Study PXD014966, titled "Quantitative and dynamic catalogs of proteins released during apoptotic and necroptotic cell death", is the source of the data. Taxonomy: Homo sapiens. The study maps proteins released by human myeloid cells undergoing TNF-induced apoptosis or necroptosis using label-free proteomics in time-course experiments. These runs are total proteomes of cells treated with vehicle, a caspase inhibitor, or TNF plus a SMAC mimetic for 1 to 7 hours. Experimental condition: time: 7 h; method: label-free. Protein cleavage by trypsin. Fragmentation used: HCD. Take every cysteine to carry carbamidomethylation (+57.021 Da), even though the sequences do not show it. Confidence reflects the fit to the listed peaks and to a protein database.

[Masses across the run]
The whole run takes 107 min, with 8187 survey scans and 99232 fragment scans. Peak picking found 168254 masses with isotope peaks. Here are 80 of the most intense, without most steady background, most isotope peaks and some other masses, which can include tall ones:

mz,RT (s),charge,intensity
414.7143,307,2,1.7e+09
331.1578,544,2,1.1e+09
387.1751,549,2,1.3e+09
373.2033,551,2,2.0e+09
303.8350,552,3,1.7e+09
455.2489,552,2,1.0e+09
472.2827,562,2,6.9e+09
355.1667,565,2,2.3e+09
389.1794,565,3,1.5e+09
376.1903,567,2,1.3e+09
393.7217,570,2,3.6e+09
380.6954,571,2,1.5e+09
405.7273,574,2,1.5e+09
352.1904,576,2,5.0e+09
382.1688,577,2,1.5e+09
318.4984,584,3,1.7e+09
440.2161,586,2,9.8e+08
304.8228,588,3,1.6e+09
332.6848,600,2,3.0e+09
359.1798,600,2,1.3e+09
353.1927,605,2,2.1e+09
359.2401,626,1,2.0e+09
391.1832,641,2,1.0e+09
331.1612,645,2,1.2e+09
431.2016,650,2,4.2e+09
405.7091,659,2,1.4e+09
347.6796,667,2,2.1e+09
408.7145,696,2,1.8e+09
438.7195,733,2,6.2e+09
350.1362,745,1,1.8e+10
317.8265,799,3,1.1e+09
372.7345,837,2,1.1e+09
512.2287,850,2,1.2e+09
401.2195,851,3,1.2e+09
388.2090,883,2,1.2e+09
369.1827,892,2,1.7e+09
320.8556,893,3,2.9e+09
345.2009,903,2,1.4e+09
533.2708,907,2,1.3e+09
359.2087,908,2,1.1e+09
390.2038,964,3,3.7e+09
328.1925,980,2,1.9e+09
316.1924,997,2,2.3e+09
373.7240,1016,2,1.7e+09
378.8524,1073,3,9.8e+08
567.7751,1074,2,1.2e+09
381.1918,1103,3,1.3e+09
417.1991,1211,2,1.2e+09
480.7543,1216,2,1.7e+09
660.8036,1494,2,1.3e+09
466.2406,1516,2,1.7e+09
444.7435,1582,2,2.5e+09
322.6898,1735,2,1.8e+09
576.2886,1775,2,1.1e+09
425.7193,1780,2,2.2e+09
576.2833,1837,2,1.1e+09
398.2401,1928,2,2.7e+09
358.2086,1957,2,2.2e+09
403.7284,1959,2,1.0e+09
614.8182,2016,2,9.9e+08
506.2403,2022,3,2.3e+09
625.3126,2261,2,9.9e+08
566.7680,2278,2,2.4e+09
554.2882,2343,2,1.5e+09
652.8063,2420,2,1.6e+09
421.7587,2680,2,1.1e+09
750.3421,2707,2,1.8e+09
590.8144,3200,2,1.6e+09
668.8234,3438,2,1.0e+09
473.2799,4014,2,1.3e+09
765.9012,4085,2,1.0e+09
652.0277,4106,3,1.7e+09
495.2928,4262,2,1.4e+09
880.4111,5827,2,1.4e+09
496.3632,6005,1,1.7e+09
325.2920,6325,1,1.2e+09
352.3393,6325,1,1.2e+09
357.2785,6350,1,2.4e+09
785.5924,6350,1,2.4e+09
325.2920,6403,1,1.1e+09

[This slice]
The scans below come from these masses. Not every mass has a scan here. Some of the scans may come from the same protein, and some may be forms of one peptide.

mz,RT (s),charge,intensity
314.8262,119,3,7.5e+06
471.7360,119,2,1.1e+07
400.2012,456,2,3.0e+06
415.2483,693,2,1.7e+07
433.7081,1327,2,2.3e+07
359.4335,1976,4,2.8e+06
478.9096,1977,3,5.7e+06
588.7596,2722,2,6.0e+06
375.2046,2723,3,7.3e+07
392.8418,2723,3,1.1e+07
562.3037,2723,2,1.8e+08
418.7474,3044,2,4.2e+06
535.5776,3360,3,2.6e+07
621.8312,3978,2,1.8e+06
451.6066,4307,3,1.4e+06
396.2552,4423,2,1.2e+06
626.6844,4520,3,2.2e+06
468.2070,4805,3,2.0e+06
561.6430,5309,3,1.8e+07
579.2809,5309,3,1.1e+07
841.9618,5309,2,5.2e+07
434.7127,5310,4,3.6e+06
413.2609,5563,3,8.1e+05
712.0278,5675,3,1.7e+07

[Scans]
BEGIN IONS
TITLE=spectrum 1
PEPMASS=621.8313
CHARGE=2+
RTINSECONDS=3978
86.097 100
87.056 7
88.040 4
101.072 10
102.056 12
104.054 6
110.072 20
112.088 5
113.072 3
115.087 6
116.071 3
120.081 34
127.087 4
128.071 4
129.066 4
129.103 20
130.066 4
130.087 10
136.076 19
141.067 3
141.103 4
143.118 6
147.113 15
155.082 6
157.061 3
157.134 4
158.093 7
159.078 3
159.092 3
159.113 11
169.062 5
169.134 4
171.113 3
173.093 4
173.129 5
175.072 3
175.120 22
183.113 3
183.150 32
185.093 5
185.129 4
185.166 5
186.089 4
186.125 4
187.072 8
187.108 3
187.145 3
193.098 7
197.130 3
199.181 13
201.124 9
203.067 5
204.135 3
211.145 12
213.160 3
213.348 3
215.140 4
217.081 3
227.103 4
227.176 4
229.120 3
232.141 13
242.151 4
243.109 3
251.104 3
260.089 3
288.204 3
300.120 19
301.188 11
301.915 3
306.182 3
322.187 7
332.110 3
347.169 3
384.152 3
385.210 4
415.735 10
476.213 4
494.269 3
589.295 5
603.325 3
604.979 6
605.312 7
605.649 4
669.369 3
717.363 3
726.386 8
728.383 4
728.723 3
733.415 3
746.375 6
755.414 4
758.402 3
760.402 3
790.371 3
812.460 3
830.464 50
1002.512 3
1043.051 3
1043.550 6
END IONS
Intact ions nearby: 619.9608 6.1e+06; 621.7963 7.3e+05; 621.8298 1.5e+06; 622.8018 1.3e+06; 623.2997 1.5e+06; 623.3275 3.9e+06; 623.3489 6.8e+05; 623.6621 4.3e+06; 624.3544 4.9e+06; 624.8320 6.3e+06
Sequence: SDPIPSELGSLK
ID confidence: 90%
Source protein: Lysosomal-trafficking regulator (LYST, Q99698)
Assignments: imm. L/I 86.097, imm. D 88.040, imm. E 102.056, y1-H2O 129.103, y1-NH3 130.087, y1 147.113, a2 175.072, b2 203.067, b3 300.120, y8(2+) 415.735, y7 733.415, y8-H2O 812.460, y8 830.464

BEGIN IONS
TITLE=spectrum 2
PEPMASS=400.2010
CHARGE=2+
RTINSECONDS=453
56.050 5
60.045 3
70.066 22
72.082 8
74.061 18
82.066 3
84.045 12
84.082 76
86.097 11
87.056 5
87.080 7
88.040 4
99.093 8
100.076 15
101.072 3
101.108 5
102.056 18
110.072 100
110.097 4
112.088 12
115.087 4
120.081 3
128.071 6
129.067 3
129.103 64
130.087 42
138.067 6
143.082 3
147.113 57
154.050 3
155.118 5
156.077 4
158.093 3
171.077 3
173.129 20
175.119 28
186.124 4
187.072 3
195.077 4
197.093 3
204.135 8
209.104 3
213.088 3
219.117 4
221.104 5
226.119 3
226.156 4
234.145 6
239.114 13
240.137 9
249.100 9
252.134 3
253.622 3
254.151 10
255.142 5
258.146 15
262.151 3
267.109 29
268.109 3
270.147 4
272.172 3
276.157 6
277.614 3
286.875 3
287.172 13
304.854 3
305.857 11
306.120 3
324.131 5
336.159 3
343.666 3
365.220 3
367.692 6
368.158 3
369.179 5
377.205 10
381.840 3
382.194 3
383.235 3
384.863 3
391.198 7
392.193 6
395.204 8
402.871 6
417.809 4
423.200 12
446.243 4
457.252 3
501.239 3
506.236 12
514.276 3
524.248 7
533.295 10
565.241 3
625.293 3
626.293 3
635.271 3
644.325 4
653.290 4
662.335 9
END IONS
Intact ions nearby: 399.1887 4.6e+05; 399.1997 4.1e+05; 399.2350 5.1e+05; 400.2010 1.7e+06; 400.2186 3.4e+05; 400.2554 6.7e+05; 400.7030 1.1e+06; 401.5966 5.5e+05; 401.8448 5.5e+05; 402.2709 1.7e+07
Sequence: HEGVTEK
ID confidence: 99%
Source protein: Zinc finger protein 280C (ZNF280C, Q8ND82)
Assignments: imm. V 72.082, imm. T 74.061, imm. E-H2O 84.045, imm. K-NH3 84.082, imm. K 101.108, imm. E 102.056, imm. H 110.072, y1-H2O 129.103, y1-NH3 130.087, y1 147.113, a2 239.114, b2-H2O 249.100, b5-H2O(2+) 253.622, y2-H2O 258.146, b2 267.109, y2 276.157, b3-H2O 306.120, b3 324.131, y3 377.205, parent-H2O(2+) 391.198, a4 395.204, b4 423.200, b5-H2O 506.236, b5 524.248, y5 533.295, a6 625.293, y6-H2O 644.325, b6 653.290, y6 662.335

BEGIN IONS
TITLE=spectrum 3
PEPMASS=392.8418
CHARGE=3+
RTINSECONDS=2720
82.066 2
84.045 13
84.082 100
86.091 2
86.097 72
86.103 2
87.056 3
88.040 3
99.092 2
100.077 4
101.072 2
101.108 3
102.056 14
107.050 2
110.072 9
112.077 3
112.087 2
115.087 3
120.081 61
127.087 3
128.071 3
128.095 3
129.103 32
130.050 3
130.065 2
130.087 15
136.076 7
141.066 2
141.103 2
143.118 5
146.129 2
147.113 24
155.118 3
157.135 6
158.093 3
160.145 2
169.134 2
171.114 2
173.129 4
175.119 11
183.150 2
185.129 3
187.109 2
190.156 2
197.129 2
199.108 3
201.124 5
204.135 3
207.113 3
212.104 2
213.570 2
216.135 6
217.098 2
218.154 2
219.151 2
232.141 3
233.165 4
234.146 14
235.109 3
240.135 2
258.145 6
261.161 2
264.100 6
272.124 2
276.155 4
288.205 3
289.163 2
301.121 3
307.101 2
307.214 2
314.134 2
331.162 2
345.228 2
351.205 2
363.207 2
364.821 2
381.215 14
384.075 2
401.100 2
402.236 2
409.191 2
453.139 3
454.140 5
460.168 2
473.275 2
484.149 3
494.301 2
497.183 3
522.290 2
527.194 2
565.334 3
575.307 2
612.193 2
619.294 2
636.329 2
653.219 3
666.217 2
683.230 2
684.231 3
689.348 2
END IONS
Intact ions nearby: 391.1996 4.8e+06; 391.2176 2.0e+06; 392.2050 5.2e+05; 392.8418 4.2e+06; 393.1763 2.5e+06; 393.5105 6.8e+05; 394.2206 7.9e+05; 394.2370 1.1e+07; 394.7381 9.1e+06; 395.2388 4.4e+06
Sequence: KSDVEAIFSK and an iron(III) ion in place of three protons (+52.911 Da), position not fixed by the fragments
ID confidence: 90%
Source protein: Heterogeneous nuclear ribonucleoproteins C1/C2 (HNRNPC, P07910) (or a close relative)
Assignments: imm. E-H2O 84.045, imm. K-NH3 84.082, imm. L/I 86.097, a1 101.108, imm. E 102.056, imm. F 120.081, y1-H2O 129.103, y1-NH3 130.087, y1 147.113, b2-NH3 199.108, b2 216.135, y2 234.146, y3-H2O 363.207, y3 381.215, b3 384.075, y4 494.301, y5 565.334, b5 612.193, b6 683.230

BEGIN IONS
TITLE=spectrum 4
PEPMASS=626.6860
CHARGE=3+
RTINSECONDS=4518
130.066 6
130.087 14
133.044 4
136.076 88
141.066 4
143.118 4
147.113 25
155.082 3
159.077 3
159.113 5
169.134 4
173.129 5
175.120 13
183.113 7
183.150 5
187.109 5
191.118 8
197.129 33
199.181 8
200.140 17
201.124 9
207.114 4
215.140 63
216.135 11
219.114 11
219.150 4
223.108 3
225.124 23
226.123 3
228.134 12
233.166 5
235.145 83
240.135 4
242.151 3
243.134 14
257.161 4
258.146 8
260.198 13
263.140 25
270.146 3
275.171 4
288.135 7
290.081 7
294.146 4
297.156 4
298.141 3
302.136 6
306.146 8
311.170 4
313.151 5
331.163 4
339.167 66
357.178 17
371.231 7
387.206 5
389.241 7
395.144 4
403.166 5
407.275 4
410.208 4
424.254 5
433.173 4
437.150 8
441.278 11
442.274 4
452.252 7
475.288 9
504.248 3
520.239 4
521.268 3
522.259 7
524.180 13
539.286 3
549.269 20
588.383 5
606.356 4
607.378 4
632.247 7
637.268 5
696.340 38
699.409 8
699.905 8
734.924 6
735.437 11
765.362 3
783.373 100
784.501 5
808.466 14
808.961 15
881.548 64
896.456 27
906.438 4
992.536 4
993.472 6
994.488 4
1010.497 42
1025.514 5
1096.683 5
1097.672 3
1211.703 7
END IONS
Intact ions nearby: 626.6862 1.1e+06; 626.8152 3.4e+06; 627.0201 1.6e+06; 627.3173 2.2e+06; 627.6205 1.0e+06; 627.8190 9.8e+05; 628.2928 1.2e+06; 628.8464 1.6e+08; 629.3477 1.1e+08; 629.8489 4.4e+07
Sequence: YVFASVDSKPPVISLQK
ID confidence: 99%
Source protein: Rho guanine nucleotide exchange factor 18 (ARHGEF18, Q6ZSZ5)
Assignments: y1-NH3 130.087, imm. Y 136.076, y1 147.113, a2 235.145, y2-H2O 257.161, y2-NH3 258.146, b2 263.140, y2 275.171, internal-FAS-H2O 288.135, internal-SVD 302.136, internal-FAS 306.146, internal-DSK-H2O 313.151, internal-DSK 331.163, y3-NH3 371.231, b3 410.208, y8(2+) 441.278, y4 475.288, y11(2+) 606.356, internal-PPVISL 607.378, y13(2+) 699.409, y13(2+) 13C 699.905, y14(2+) 734.924, y7 784.501, y15(2+) 808.466, y15(2+) 13C 808.961, y8 881.548, y10 1096.683, y11 1211.703

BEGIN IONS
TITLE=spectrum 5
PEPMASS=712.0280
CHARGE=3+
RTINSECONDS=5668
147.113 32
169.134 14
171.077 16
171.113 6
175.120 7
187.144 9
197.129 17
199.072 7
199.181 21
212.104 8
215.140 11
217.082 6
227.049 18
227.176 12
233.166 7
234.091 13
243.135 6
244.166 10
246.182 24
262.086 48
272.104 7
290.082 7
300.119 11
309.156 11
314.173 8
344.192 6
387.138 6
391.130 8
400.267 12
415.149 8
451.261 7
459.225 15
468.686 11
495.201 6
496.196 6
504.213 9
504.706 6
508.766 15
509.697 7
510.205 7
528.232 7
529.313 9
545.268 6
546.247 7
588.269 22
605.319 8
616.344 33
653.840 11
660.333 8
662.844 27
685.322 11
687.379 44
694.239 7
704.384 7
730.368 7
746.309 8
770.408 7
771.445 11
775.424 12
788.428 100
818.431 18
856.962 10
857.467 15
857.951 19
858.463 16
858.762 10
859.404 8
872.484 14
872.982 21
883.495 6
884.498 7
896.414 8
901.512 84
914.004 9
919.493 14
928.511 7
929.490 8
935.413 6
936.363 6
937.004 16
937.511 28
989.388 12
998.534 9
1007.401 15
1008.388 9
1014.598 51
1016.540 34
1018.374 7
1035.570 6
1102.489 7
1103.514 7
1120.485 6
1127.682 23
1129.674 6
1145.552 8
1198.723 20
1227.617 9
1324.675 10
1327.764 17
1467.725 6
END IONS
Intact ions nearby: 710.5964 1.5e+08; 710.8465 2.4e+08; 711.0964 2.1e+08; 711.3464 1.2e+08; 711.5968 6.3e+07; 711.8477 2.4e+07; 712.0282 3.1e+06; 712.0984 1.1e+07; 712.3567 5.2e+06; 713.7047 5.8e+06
Sequence: TCESDTLEALLLTASERPK
ID confidence: 99%
Source protein: UDP-glucose:glycoprotein glucosyltransferase 1 (UGGT1, Q9NYU2)
Assignments: y1 147.113, internal-TL-CO 187.144, internal-TL-H2O 197.129, internal-ES-H2O 199.072, internal-LL-CO 199.181, internal-TL 215.140, internal-ES 217.082, internal-LL 227.176, a2 234.091, internal-LE 243.135, y2 244.166, b2 262.086, internal-CE 290.082, internal-LEA 314.173, y6(2+) 344.192, b3 391.130, y3 400.267, y8(2+) 451.261, y4 529.313, y5 616.344, y6 687.379, b6 694.239, y14(2+) 771.445, y7 788.428, y16(2+) 872.484, y16(2+) 13C 872.982, y8-H2O 883.495, y8 901.512, b8 936.363, y17(2+) 937.004, y17(2+) 13C 937.511, b9-H2O 989.388, b9 1007.401, y9 1014.598, b10 1120.485, y10 1127.682, y11 1198.723, y12 1327.764

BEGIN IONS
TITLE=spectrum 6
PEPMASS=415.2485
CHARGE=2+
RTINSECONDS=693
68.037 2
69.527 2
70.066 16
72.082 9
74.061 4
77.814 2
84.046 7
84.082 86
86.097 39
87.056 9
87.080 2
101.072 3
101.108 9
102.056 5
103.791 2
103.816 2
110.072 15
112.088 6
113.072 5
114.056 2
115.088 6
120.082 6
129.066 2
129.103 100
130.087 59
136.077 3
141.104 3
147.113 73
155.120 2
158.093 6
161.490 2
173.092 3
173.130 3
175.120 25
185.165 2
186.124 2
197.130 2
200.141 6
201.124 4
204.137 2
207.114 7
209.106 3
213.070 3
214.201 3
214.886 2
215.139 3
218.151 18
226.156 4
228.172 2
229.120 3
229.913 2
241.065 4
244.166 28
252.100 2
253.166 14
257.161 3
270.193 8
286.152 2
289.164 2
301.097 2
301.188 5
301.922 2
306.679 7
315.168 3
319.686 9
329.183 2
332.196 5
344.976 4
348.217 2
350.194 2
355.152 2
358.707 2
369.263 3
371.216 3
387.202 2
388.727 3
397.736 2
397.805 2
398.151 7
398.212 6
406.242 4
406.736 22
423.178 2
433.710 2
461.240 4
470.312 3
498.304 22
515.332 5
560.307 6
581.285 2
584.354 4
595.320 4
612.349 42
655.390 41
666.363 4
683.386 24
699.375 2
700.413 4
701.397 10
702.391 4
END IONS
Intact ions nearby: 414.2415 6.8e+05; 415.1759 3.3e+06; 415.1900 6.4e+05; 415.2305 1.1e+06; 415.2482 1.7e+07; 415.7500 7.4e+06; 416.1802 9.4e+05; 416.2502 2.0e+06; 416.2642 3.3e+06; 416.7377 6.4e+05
Sequence: LRVENAK
ID confidence: 99%
Source protein: Aminoacyl tRNA synthase complex-interacting multifunctional protein 1 (AIMP1, Q12904)
Assignments: imm. V 72.082, imm. E-H2O 84.046, imm. K-NH3 84.082, imm. L/I 86.097, imm. N 87.056, imm. K 101.108, imm. E 102.056, imm. R-NH3 112.088, y1-H2O 129.103, y1-NH3 130.087, y1 147.113, y2-H2O 200.141, y2-NH3 201.124, y2 218.151, internal-VE 229.120, b2-NH3 253.166, b2 270.193, b5(2+) 306.679, y3-NH3 315.168, y3 332.196, y6-NH3(2+) 350.194, y6(2+) 358.707, b3 369.263, parent-H2O(2+) 406.242, parent-NH3(2+) 406.736, y4 461.240, a4 470.312, b4 498.304, y5 560.307, a5 584.354, b5-NH3 595.320, b5 612.349, a6 655.390, b6-NH3 666.363, b6 683.386, y6-NH3 699.375

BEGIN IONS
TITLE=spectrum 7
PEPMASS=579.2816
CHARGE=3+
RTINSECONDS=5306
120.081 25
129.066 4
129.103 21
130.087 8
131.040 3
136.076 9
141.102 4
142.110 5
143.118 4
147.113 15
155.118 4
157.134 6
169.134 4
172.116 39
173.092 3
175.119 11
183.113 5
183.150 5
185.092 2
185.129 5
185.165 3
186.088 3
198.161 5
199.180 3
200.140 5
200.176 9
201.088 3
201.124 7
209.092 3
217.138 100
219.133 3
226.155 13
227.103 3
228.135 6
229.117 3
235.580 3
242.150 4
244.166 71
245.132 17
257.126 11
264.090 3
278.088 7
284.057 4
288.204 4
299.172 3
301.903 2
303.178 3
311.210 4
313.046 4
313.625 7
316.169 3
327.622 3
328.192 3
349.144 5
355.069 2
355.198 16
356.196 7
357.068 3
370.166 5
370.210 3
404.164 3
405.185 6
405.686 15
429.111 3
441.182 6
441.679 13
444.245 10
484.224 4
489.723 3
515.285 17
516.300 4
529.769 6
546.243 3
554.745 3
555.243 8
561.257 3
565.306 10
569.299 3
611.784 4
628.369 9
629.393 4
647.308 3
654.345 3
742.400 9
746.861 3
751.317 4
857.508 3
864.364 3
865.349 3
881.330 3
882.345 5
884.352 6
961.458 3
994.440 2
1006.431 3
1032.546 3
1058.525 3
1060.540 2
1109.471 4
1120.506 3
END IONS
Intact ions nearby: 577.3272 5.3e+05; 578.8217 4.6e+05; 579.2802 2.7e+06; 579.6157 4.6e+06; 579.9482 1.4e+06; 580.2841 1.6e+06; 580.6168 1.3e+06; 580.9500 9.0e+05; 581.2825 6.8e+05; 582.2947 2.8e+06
Sequence: MIAGQVLDINLAAEPK, carrying an iron(III) ion in place of three protons (+52.911 Da) at an undetermined site
ID confidence: 90%
Source protein: Heterogeneous nuclear ribonucleoproteins C1/C2 (HNRNPC, P07910)
Assignments: y1-H2O 129.103, y1-NH3 130.087, y1 147.113, a2 217.138, y2-H2O 226.155, internal-IAG 242.150, y2 244.166, b2 245.132, internal-AGQ 257.126, internal-NLA 299.172, b3 316.169, y3-H2O 355.198, internal-AGQV 356.196, internal-IAGQ 370.210, y4 444.245, b5-NH3 484.224, y5 515.285, y6 628.369

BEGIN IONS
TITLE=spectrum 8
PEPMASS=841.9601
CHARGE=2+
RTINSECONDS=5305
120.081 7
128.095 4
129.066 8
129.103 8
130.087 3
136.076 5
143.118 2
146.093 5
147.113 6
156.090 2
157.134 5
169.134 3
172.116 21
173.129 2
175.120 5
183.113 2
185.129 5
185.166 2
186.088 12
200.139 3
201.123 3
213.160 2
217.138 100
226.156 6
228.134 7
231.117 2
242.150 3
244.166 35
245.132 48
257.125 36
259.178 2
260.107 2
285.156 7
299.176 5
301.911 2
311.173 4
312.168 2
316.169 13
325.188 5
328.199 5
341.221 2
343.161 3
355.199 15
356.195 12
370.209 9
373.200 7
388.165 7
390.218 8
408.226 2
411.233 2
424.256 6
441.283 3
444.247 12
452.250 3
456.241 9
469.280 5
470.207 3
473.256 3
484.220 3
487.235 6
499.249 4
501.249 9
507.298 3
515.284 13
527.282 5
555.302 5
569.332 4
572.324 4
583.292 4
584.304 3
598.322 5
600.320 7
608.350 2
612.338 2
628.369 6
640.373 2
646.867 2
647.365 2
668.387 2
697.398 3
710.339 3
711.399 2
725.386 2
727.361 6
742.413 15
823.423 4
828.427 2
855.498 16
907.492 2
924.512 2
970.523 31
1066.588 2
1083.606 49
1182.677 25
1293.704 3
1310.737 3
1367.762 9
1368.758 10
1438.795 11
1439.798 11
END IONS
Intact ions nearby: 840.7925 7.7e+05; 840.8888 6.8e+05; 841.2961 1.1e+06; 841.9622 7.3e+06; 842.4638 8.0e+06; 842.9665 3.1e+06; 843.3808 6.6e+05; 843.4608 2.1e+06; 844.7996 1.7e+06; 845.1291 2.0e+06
Relative to scan 7, this peptide measures about 52.92 Da lighter. The peaks in common include scan 7's b2, b3, y1, y2, y4, y5 and y6.
Sequence: MIAGQVLDINLAAEPK
ID confidence: 99%
Source protein: Heterogeneous nuclear ribonucleoproteins C1/C2 (HNRNPC, P07910)
Assignments: internal-AG 129.066, y1-H2O 129.103, y1-NH3 130.087, y1 147.113, internal-IA-CO 157.134, internal-IA 185.129, internal-VL-CO 185.166, internal-GQ 186.088, internal-QV-CO 200.139, internal-VL 213.160, a2 217.138, y2-H2O 226.156, internal-QV 228.134, internal-IAG 242.150, y2 244.166, b2 245.132, internal-AGQ 257.125, internal-GQV 285.156, b3 316.169, internal-QVL 341.221, internal-DIN 343.161, y3-H2O 355.199, internal-AGQV 356.195, internal-IAGQ 370.209, y4 444.247, a5 473.256, b5-NH3 484.220, b5 501.249, y5 515.284, a6 572.324, b6-NH3 583.292, b6 600.320, y6 628.369, y12-H2O(2+) 646.867, y12-NH3(2+) 647.365, y7-NH3 725.386, y7 742.413, b8 828.427, y8 855.498, y9 970.523, y10-NH3 1066.588, y10 1083.606, y11 1182.677, y13 1367.762, y13 13C 1368.758, y14 1438.795, y14 13C 1439.798

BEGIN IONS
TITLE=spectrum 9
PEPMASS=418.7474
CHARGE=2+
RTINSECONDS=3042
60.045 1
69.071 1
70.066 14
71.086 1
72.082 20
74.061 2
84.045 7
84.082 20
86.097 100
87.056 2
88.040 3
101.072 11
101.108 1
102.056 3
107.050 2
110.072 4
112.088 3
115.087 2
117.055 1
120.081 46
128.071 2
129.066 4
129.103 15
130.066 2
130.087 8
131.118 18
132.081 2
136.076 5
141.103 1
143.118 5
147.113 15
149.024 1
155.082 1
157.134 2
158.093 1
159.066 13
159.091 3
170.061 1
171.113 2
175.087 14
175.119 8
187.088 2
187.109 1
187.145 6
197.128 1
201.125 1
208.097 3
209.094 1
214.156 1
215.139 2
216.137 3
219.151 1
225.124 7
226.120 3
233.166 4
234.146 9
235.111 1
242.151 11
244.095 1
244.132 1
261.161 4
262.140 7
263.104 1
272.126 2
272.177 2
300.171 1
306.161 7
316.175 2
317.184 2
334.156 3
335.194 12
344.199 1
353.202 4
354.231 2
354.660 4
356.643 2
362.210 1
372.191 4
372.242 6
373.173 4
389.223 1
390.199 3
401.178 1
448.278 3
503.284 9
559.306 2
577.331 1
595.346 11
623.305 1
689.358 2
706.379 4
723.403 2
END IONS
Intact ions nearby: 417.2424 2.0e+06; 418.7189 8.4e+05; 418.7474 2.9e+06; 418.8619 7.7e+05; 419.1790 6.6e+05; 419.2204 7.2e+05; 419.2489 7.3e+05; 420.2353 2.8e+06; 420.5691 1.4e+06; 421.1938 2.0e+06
Sequence: LQFLTSK
ID confidence: 99%
Source protein: Zinc finger protein 280C (ZNF280C, Q8ND82)
Assignments: imm. S 60.045, imm. T 74.061, imm. Q-NH3 84.045, imm. K-NH3 84.082, imm. L/I 86.097, imm. Q 101.072, imm. K 101.108, imm. F 120.081, y1-H2O 129.103, y1-NH3 130.087, y1 147.113, internal-LT-CO 187.145, internal-LT-H2O 197.128, a2 214.156, internal-LT 215.139, y2-H2O 216.137, b2-NH3 225.124, internal-FL-CO 233.166, y2 234.146, b2 242.151, internal-FL 261.161, y3-H2O 317.184, y3 335.194, y6-H2O(2+) 353.202, y6(2+) 362.210, b3-NH3 372.191, b3 389.223, y4 448.278, y5-H2O 577.331, y5 595.346, y6-NH3 706.379, y6 723.403

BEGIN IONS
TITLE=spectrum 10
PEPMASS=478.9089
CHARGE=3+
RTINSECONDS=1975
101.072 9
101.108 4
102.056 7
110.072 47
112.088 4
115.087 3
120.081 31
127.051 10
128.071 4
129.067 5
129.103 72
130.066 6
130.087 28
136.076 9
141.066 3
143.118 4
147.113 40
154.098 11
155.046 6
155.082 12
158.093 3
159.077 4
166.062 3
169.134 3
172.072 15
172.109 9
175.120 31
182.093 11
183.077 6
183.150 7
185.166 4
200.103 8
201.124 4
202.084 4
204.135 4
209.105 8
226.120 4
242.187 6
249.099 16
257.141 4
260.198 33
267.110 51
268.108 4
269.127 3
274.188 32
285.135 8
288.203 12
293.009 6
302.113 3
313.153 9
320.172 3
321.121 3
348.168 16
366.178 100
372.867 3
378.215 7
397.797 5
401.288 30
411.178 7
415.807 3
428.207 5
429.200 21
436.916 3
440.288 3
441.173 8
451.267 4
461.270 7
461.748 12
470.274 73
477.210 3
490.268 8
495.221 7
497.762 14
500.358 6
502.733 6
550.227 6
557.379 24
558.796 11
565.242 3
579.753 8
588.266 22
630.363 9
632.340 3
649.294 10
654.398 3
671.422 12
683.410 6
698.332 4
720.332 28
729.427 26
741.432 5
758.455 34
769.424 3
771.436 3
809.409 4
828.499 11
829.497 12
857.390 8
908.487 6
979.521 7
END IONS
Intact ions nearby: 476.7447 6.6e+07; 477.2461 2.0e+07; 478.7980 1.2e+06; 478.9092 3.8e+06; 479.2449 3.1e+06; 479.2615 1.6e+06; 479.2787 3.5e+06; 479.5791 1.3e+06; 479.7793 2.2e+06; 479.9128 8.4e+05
Sequence: GNFHAVYRDDLK
ID confidence: 99%
Source protein: Protein S100-A8 (S100A8, P05109)
Assignments: imm. K 101.108, imm. H 110.072, imm. R-NH3 112.088, imm. F 120.081, y1-H2O 129.103, y1-NH3 130.087, imm. Y 136.076, y1 147.113, b2-NH3 155.046, b2 172.072, y2-H2O 242.187, y2 260.198, b3-NH3 302.113, y9(3+) 372.867, y8(2+) 490.268, internal-YRDD 550.227, y9(2+) 558.796, b10-NH3(2+) 579.753, b10(2+) 588.266, y7 908.487, y8 979.521
Apparently also in the isolation window: QASNGVLIR (2+, m/z 479.28): y1 175.120, b2 200.103, y2 288.203, y3 401.288, y4 500.358, y5 557.379, y6 671.422, y7 758.455, y8 829.497

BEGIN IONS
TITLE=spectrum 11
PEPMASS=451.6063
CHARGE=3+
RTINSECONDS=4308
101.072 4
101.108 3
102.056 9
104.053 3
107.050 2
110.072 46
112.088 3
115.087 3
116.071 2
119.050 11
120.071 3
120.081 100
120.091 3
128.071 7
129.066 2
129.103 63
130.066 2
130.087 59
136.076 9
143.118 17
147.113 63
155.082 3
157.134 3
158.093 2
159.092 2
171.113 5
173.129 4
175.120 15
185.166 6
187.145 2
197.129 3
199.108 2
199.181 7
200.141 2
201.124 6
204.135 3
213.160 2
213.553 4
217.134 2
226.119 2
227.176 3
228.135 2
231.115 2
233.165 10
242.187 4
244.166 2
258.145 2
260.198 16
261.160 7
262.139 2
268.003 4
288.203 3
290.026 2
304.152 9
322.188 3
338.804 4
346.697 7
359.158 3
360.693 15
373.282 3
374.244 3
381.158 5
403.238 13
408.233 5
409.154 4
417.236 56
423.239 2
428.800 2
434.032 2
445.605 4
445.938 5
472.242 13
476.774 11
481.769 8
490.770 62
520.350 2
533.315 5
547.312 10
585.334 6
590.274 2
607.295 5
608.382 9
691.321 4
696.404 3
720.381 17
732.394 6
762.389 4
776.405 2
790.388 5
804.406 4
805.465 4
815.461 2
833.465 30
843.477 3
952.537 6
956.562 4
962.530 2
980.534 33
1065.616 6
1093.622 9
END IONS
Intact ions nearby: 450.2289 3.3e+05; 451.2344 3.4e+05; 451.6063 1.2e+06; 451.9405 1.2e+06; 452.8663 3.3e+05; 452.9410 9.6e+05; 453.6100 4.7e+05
Sequence: HSRPEIIFLLK
ID confidence: 99%
Source protein: Sister chromatid cohesion protein DCC1 (DSCC1, Q9BVC3)
Assignments: imm. K 101.108, imm. E 102.056, imm. H 110.072, imm. R-NH3 112.088, imm. F 120.081, y1-H2O 129.103, y1-NH3 130.087, y1 147.113, y3(2+) 187.145, internal-II-CO 199.181, internal-II 227.176, b4-NH3(2+) 231.115, internal-IF-CO 233.165, y2-H2O 242.187, y2 260.198, internal-IF 261.160, b5(2+) 304.152, b6(2+) 360.693, y3 373.282, internal-IIF 374.244, b7-H2O(2+) 408.233, b7(2+) 417.236, parent-H2O(3+) 445.605, parent-H2O(3+) 13C 445.938, b8-H2O(2+) 481.769, b8(2+) 490.770, y4 520.350, b9(2+) 547.312, b5-NH3 590.274, b5 607.295, y10(2+) 608.382, b6 720.381, a7 805.465, b7-H2O 815.461, b7 833.465, a8 952.537, b8-H2O 962.530, b8 980.534, a9 1065.616, b9 1093.622

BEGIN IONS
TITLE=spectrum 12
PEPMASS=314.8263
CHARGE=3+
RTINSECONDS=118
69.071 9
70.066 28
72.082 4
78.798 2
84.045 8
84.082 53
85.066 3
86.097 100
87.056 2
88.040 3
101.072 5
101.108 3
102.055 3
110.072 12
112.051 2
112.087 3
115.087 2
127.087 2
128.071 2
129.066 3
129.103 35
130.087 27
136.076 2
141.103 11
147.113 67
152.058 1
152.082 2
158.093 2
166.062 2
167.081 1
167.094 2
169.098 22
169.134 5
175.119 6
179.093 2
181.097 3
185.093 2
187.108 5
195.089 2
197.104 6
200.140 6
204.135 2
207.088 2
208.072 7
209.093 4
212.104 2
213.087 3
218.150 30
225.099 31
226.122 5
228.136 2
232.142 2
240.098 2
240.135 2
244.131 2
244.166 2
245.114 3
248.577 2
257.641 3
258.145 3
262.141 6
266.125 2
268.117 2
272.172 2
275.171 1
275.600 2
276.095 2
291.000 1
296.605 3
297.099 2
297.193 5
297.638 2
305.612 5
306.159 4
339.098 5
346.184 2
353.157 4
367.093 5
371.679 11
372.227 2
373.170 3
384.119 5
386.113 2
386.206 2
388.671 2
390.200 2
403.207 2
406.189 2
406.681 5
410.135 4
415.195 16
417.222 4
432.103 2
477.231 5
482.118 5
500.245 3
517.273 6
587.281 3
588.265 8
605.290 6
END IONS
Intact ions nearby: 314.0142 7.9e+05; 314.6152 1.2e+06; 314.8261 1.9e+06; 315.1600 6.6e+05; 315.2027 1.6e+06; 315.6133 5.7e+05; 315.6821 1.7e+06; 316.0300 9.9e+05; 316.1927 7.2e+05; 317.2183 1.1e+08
Sequence: ISHQSQDK
ID confidence: 99%
Source protein: 14 kDa phosphohistidine phosphatase (PHPT1, Q9NRX4)
Assignments: imm. Q-NH3 84.045, imm. K-NH3 84.082, imm. L/I 86.097, imm. D 88.040, imm. Q 101.072, imm. K 101.108, imm. H 110.072, y1-H2O 129.103, y1-NH3 130.087, y1 147.113, y2-H2O 244.131, y2-NH3 245.114, y2 262.141, internal-SHQ 353.157, y6(2+) 371.679, y3-NH3 373.170, y3 390.200, y7-H2O(2+) 406.189, y7-NH3(2+) 406.681, y7(2+) 415.195, y4 477.231, y5-H2O 587.281, y5-NH3 588.265, y5 605.290

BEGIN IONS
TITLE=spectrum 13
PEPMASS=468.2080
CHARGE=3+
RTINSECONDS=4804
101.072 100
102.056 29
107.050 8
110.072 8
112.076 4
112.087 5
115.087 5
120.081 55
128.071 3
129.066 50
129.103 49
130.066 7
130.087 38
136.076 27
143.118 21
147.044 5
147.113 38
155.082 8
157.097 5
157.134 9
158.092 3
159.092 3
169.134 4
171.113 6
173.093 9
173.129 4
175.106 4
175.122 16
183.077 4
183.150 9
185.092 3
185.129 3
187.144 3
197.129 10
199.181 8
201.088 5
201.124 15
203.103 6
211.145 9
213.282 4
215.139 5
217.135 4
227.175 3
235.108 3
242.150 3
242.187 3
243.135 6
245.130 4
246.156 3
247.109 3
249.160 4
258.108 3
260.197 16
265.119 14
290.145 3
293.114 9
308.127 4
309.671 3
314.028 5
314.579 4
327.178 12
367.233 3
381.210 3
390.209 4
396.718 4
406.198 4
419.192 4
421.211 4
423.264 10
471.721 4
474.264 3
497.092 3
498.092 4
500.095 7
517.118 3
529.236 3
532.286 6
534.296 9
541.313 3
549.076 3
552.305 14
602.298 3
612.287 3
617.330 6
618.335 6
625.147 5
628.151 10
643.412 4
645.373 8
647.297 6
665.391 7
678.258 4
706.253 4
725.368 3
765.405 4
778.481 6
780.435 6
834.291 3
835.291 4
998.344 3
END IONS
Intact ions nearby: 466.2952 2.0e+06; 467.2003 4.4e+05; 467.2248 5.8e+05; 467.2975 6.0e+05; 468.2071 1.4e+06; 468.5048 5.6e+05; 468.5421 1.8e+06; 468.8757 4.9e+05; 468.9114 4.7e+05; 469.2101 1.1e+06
Sequence: GAEADQIIEYLK + an iron(III) ion in place of three protons (+52.911 Da) (site open)
ID confidence: 90%
Source protein: Aminoacyl tRNA synthase complex-interacting multifunctional protein 1 (AIMP1, Q12904)
Assignments: a2 101.072, imm. E 102.056, b2 129.066, y1-H2O 129.103, y1-NH3 130.087, imm. Y 136.076, y1 147.113, y2-H2O 242.187, b3 258.108, y2 260.197, internal-IEY 406.198, y3 423.264, b5 497.092, y4-H2O 534.296, y4 552.305, b6 625.147, y5 665.391, y6 778.481, b8-NH3 834.291

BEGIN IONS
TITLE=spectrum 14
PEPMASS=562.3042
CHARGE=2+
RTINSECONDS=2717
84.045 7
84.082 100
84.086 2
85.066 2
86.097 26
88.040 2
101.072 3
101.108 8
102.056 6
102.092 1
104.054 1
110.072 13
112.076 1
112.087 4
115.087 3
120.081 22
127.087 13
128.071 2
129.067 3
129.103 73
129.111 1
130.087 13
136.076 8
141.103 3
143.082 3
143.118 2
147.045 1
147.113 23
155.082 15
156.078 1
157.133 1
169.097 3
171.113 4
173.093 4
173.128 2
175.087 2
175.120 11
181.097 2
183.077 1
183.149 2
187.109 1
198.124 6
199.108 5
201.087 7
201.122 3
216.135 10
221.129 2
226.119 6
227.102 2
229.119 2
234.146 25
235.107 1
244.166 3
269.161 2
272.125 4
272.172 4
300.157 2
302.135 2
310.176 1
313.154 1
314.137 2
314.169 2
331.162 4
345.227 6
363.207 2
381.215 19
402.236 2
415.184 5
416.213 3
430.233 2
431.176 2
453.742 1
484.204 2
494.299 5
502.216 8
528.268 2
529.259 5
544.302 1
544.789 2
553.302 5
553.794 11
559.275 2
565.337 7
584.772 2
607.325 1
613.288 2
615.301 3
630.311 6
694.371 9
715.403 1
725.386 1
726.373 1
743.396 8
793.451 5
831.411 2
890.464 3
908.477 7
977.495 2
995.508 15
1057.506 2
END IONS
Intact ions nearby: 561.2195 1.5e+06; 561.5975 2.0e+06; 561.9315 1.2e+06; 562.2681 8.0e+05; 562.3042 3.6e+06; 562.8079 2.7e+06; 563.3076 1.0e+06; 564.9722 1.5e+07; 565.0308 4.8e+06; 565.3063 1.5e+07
Compared with scan 3, the neutral mass is about 52.91 Da lighter. The peaks in common include scan 3's b2, y1, y2, y3, y4 and y5. Shifted by that mass: that scan's b3 to 331.162, b5 to 559.275, b6 to 630.311.
Sequence: KSDVEAIFSK
ID confidence: 99%
Source protein: Heterogeneous nuclear ribonucleoproteins C1/C2 (HNRNPC, P07910) (or a close relative)
Assignments: imm. E-H2O 84.045, imm. K-NH3 84.082, imm. L/I 86.097, imm. D 88.040, a1 101.108, imm. E 102.056, imm. F 120.081, y1-H2O 129.103, y1-NH3 130.087, y1 147.113, b2-H2O 198.124, b2-NH3 199.108, b2 216.135, y2 234.146, internal-VEA 300.157, internal-SDV 302.135, b3-H2O 313.154, b3-NH3 314.137, b3 331.162, y3-H2O 363.207, y3 381.215, a4 402.236, internal-DVEA 415.184, b4 430.233, internal-SDVE 431.176, y4 494.299, parent-H2O(2+) 553.302, parent-NH3(2+) 553.794, b5 559.275, y5 565.337, b6-NH3 613.288, b6 630.311, a7 715.403, b7-H2O 725.386, b7-NH3 726.373, b7 743.396, y7 793.451, b8 890.464, y8 908.477, b9 977.495, y9 995.508

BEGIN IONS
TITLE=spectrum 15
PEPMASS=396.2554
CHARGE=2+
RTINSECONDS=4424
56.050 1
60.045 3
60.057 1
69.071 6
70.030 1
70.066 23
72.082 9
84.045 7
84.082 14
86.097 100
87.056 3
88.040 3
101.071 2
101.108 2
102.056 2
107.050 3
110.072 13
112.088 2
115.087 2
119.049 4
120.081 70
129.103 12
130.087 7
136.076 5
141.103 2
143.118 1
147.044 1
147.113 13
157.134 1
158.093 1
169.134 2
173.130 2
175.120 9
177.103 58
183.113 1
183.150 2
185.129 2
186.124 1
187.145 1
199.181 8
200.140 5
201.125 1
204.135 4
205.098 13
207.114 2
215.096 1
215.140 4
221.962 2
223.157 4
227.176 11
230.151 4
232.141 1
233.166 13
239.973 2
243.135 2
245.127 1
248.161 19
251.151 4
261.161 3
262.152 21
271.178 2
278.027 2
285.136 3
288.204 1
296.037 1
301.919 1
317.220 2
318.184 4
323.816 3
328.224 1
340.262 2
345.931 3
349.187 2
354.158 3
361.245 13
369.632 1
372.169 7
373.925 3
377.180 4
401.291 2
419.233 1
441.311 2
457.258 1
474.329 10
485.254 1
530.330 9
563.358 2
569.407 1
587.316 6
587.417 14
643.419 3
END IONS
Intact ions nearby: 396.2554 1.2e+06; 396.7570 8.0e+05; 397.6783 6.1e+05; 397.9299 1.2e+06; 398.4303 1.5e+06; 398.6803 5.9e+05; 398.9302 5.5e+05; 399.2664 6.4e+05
Sequence: GFLLLTK
ID confidence: 90%
Source protein: Lysosomal-trafficking regulator (LYST, Q99698)
Assignments: imm. K-NH3 84.082, imm. L/I 86.097, imm. K 101.108, imm. F 120.081, y1-H2O 129.103, y1-NH3 130.087, y1 147.113, a2 177.103, internal-LT-CO 187.145, internal-LL-CO 199.181, b2 205.098, internal-LT 215.140, internal-LL 227.176, y2-H2O 230.151, internal-FL-CO 233.166, y2 248.161, internal-FL 261.161, b3 318.184, internal-LLT 328.224, internal-LLL 340.262, y3 361.245, internal-LLLT 441.311, y4 474.329, y5-H2O 569.407, y5 587.417

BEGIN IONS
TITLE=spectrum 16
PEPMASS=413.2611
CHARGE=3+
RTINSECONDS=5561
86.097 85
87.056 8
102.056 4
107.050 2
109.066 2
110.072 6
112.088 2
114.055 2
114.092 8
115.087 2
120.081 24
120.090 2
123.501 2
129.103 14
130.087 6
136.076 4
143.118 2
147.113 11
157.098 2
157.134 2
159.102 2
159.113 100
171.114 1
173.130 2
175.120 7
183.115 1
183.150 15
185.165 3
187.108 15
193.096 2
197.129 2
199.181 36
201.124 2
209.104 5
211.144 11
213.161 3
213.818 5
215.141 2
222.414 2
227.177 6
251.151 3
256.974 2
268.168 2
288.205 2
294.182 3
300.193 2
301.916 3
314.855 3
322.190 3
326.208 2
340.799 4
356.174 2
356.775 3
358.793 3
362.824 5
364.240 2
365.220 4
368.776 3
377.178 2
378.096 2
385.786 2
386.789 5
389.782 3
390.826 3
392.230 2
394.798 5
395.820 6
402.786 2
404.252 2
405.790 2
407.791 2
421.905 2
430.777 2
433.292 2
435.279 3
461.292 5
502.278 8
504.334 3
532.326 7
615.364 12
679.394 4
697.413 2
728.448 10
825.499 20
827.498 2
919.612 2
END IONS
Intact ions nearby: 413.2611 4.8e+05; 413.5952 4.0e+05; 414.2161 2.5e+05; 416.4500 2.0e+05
Sequence: SVIIPLLHAFK
ID confidence: 99%
Source protein: Lysosomal-trafficking regulator (LYST, Q99698)
Assignments: imm. L/I 86.097, imm. H 110.072, imm. F 120.081, y1-H2O 129.103, y1-NH3 130.087, y1 147.113, a2 159.113, y3(2+) 183.115, internal-IP-CO 183.150, internal-VI-CO 185.165, b2 187.108, internal-II-CO 199.181, internal-HA 209.104, internal-IP 211.144, internal-VI 213.161, internal-II 227.177, internal-LH 251.151, y2 294.182, b3 300.193, internal-LHA 322.190, internal-HAF 356.174, y3 365.220, y4 502.278, internal-PLLHA 532.326, y5 615.364, internal-PLLHAF 679.394, y6 728.448, y7 825.499

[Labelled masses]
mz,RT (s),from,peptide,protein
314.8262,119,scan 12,ISHQSQDK,PHPT1
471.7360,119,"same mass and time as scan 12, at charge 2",ISHQSQDK,PHPT1
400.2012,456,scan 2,HEGVTEK,ZNF280C
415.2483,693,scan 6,LRVENAK,AIMP1
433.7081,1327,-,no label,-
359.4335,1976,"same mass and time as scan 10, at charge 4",GNFHAVYRDDLK,S100A8
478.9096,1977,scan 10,GNFHAVYRDDLK,S100A8
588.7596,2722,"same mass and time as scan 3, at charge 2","KSDVEAIFSK and an iron(III) ion in place of three protons (+52.911 Da), position not fixed by the fragments",HNRNPC (or a close relative)
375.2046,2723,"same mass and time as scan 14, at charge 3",KSDVEAIFSK,HNRNPC (or a close relative)
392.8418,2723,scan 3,"KSDVEAIFSK, carrying an iron(III) ion in place of three protons (+52.911 Da) at an undetermined site",HNRNPC (or a close relative)
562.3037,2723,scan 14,KSDVEAIFSK,HNRNPC (or a close relative)
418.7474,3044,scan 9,LQFLTSK,ZNF280C
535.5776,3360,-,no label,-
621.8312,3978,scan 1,SDPIPSELGSLK,LYST
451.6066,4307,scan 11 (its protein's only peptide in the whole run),HSRPEIIFLLK,DSCC1 (rests on one peptide)
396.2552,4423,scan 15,GFLLLTK,LYST
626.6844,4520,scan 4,YVFASVDSKPPVISLQK,ARHGEF18
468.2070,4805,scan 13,GAEADQIIEYLK with an iron(III) ion in place of three protons (+52.911 Da); the site is not settled,AIMP1
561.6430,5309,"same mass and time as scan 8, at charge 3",MIAGQVLDINLAAEPK,HNRNPC
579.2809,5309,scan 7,MIAGQVLDINLAAEPK + an iron(III) ion in place of three protons (+52.911 Da) (site open),HNRNPC
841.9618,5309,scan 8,MIAGQVLDINLAAEPK,HNRNPC
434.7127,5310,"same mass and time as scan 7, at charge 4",MIAGQVLDINLAAEPK with an iron(III) ion in place of three protons (+52.911 Da) (unlocalised),HNRNPC
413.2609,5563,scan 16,SVIIPLLHAFK,LYST
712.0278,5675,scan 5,TCESDTLEALLLTASERPK,UGGT1

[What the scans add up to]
- Scans 1, 15 and 16: 3 peptides of Lysosomal-trafficking regulator (LYST, Q99698). These scans cover residues 51-57, 590-600 and 1045-1056 of its 3801 residues.
- Scans 2 and 9: 2 peptides of Zinc finger protein 280C (ZNF280C, Q8ND82). These scans cover residues 302-308 and 477-483 of its 737 residues.
- Scans 3, 7, 8 and 14: 2 peptides of Heterogeneous nuclear ribonucleoproteins C1/C2 (HNRNPC, P07910). These scans cover residues 30-39 and 74-89 of its 306 residues. 1 of the peptides could also come from a close relative.
- Scans 6 and 13: 2 peptides of Aminoacyl tRNA synthase complex-interacting multifunctional protein 1 (AIMP1, Q12904). These scans cover residues 15-26 and 48-54 of its 312 residues.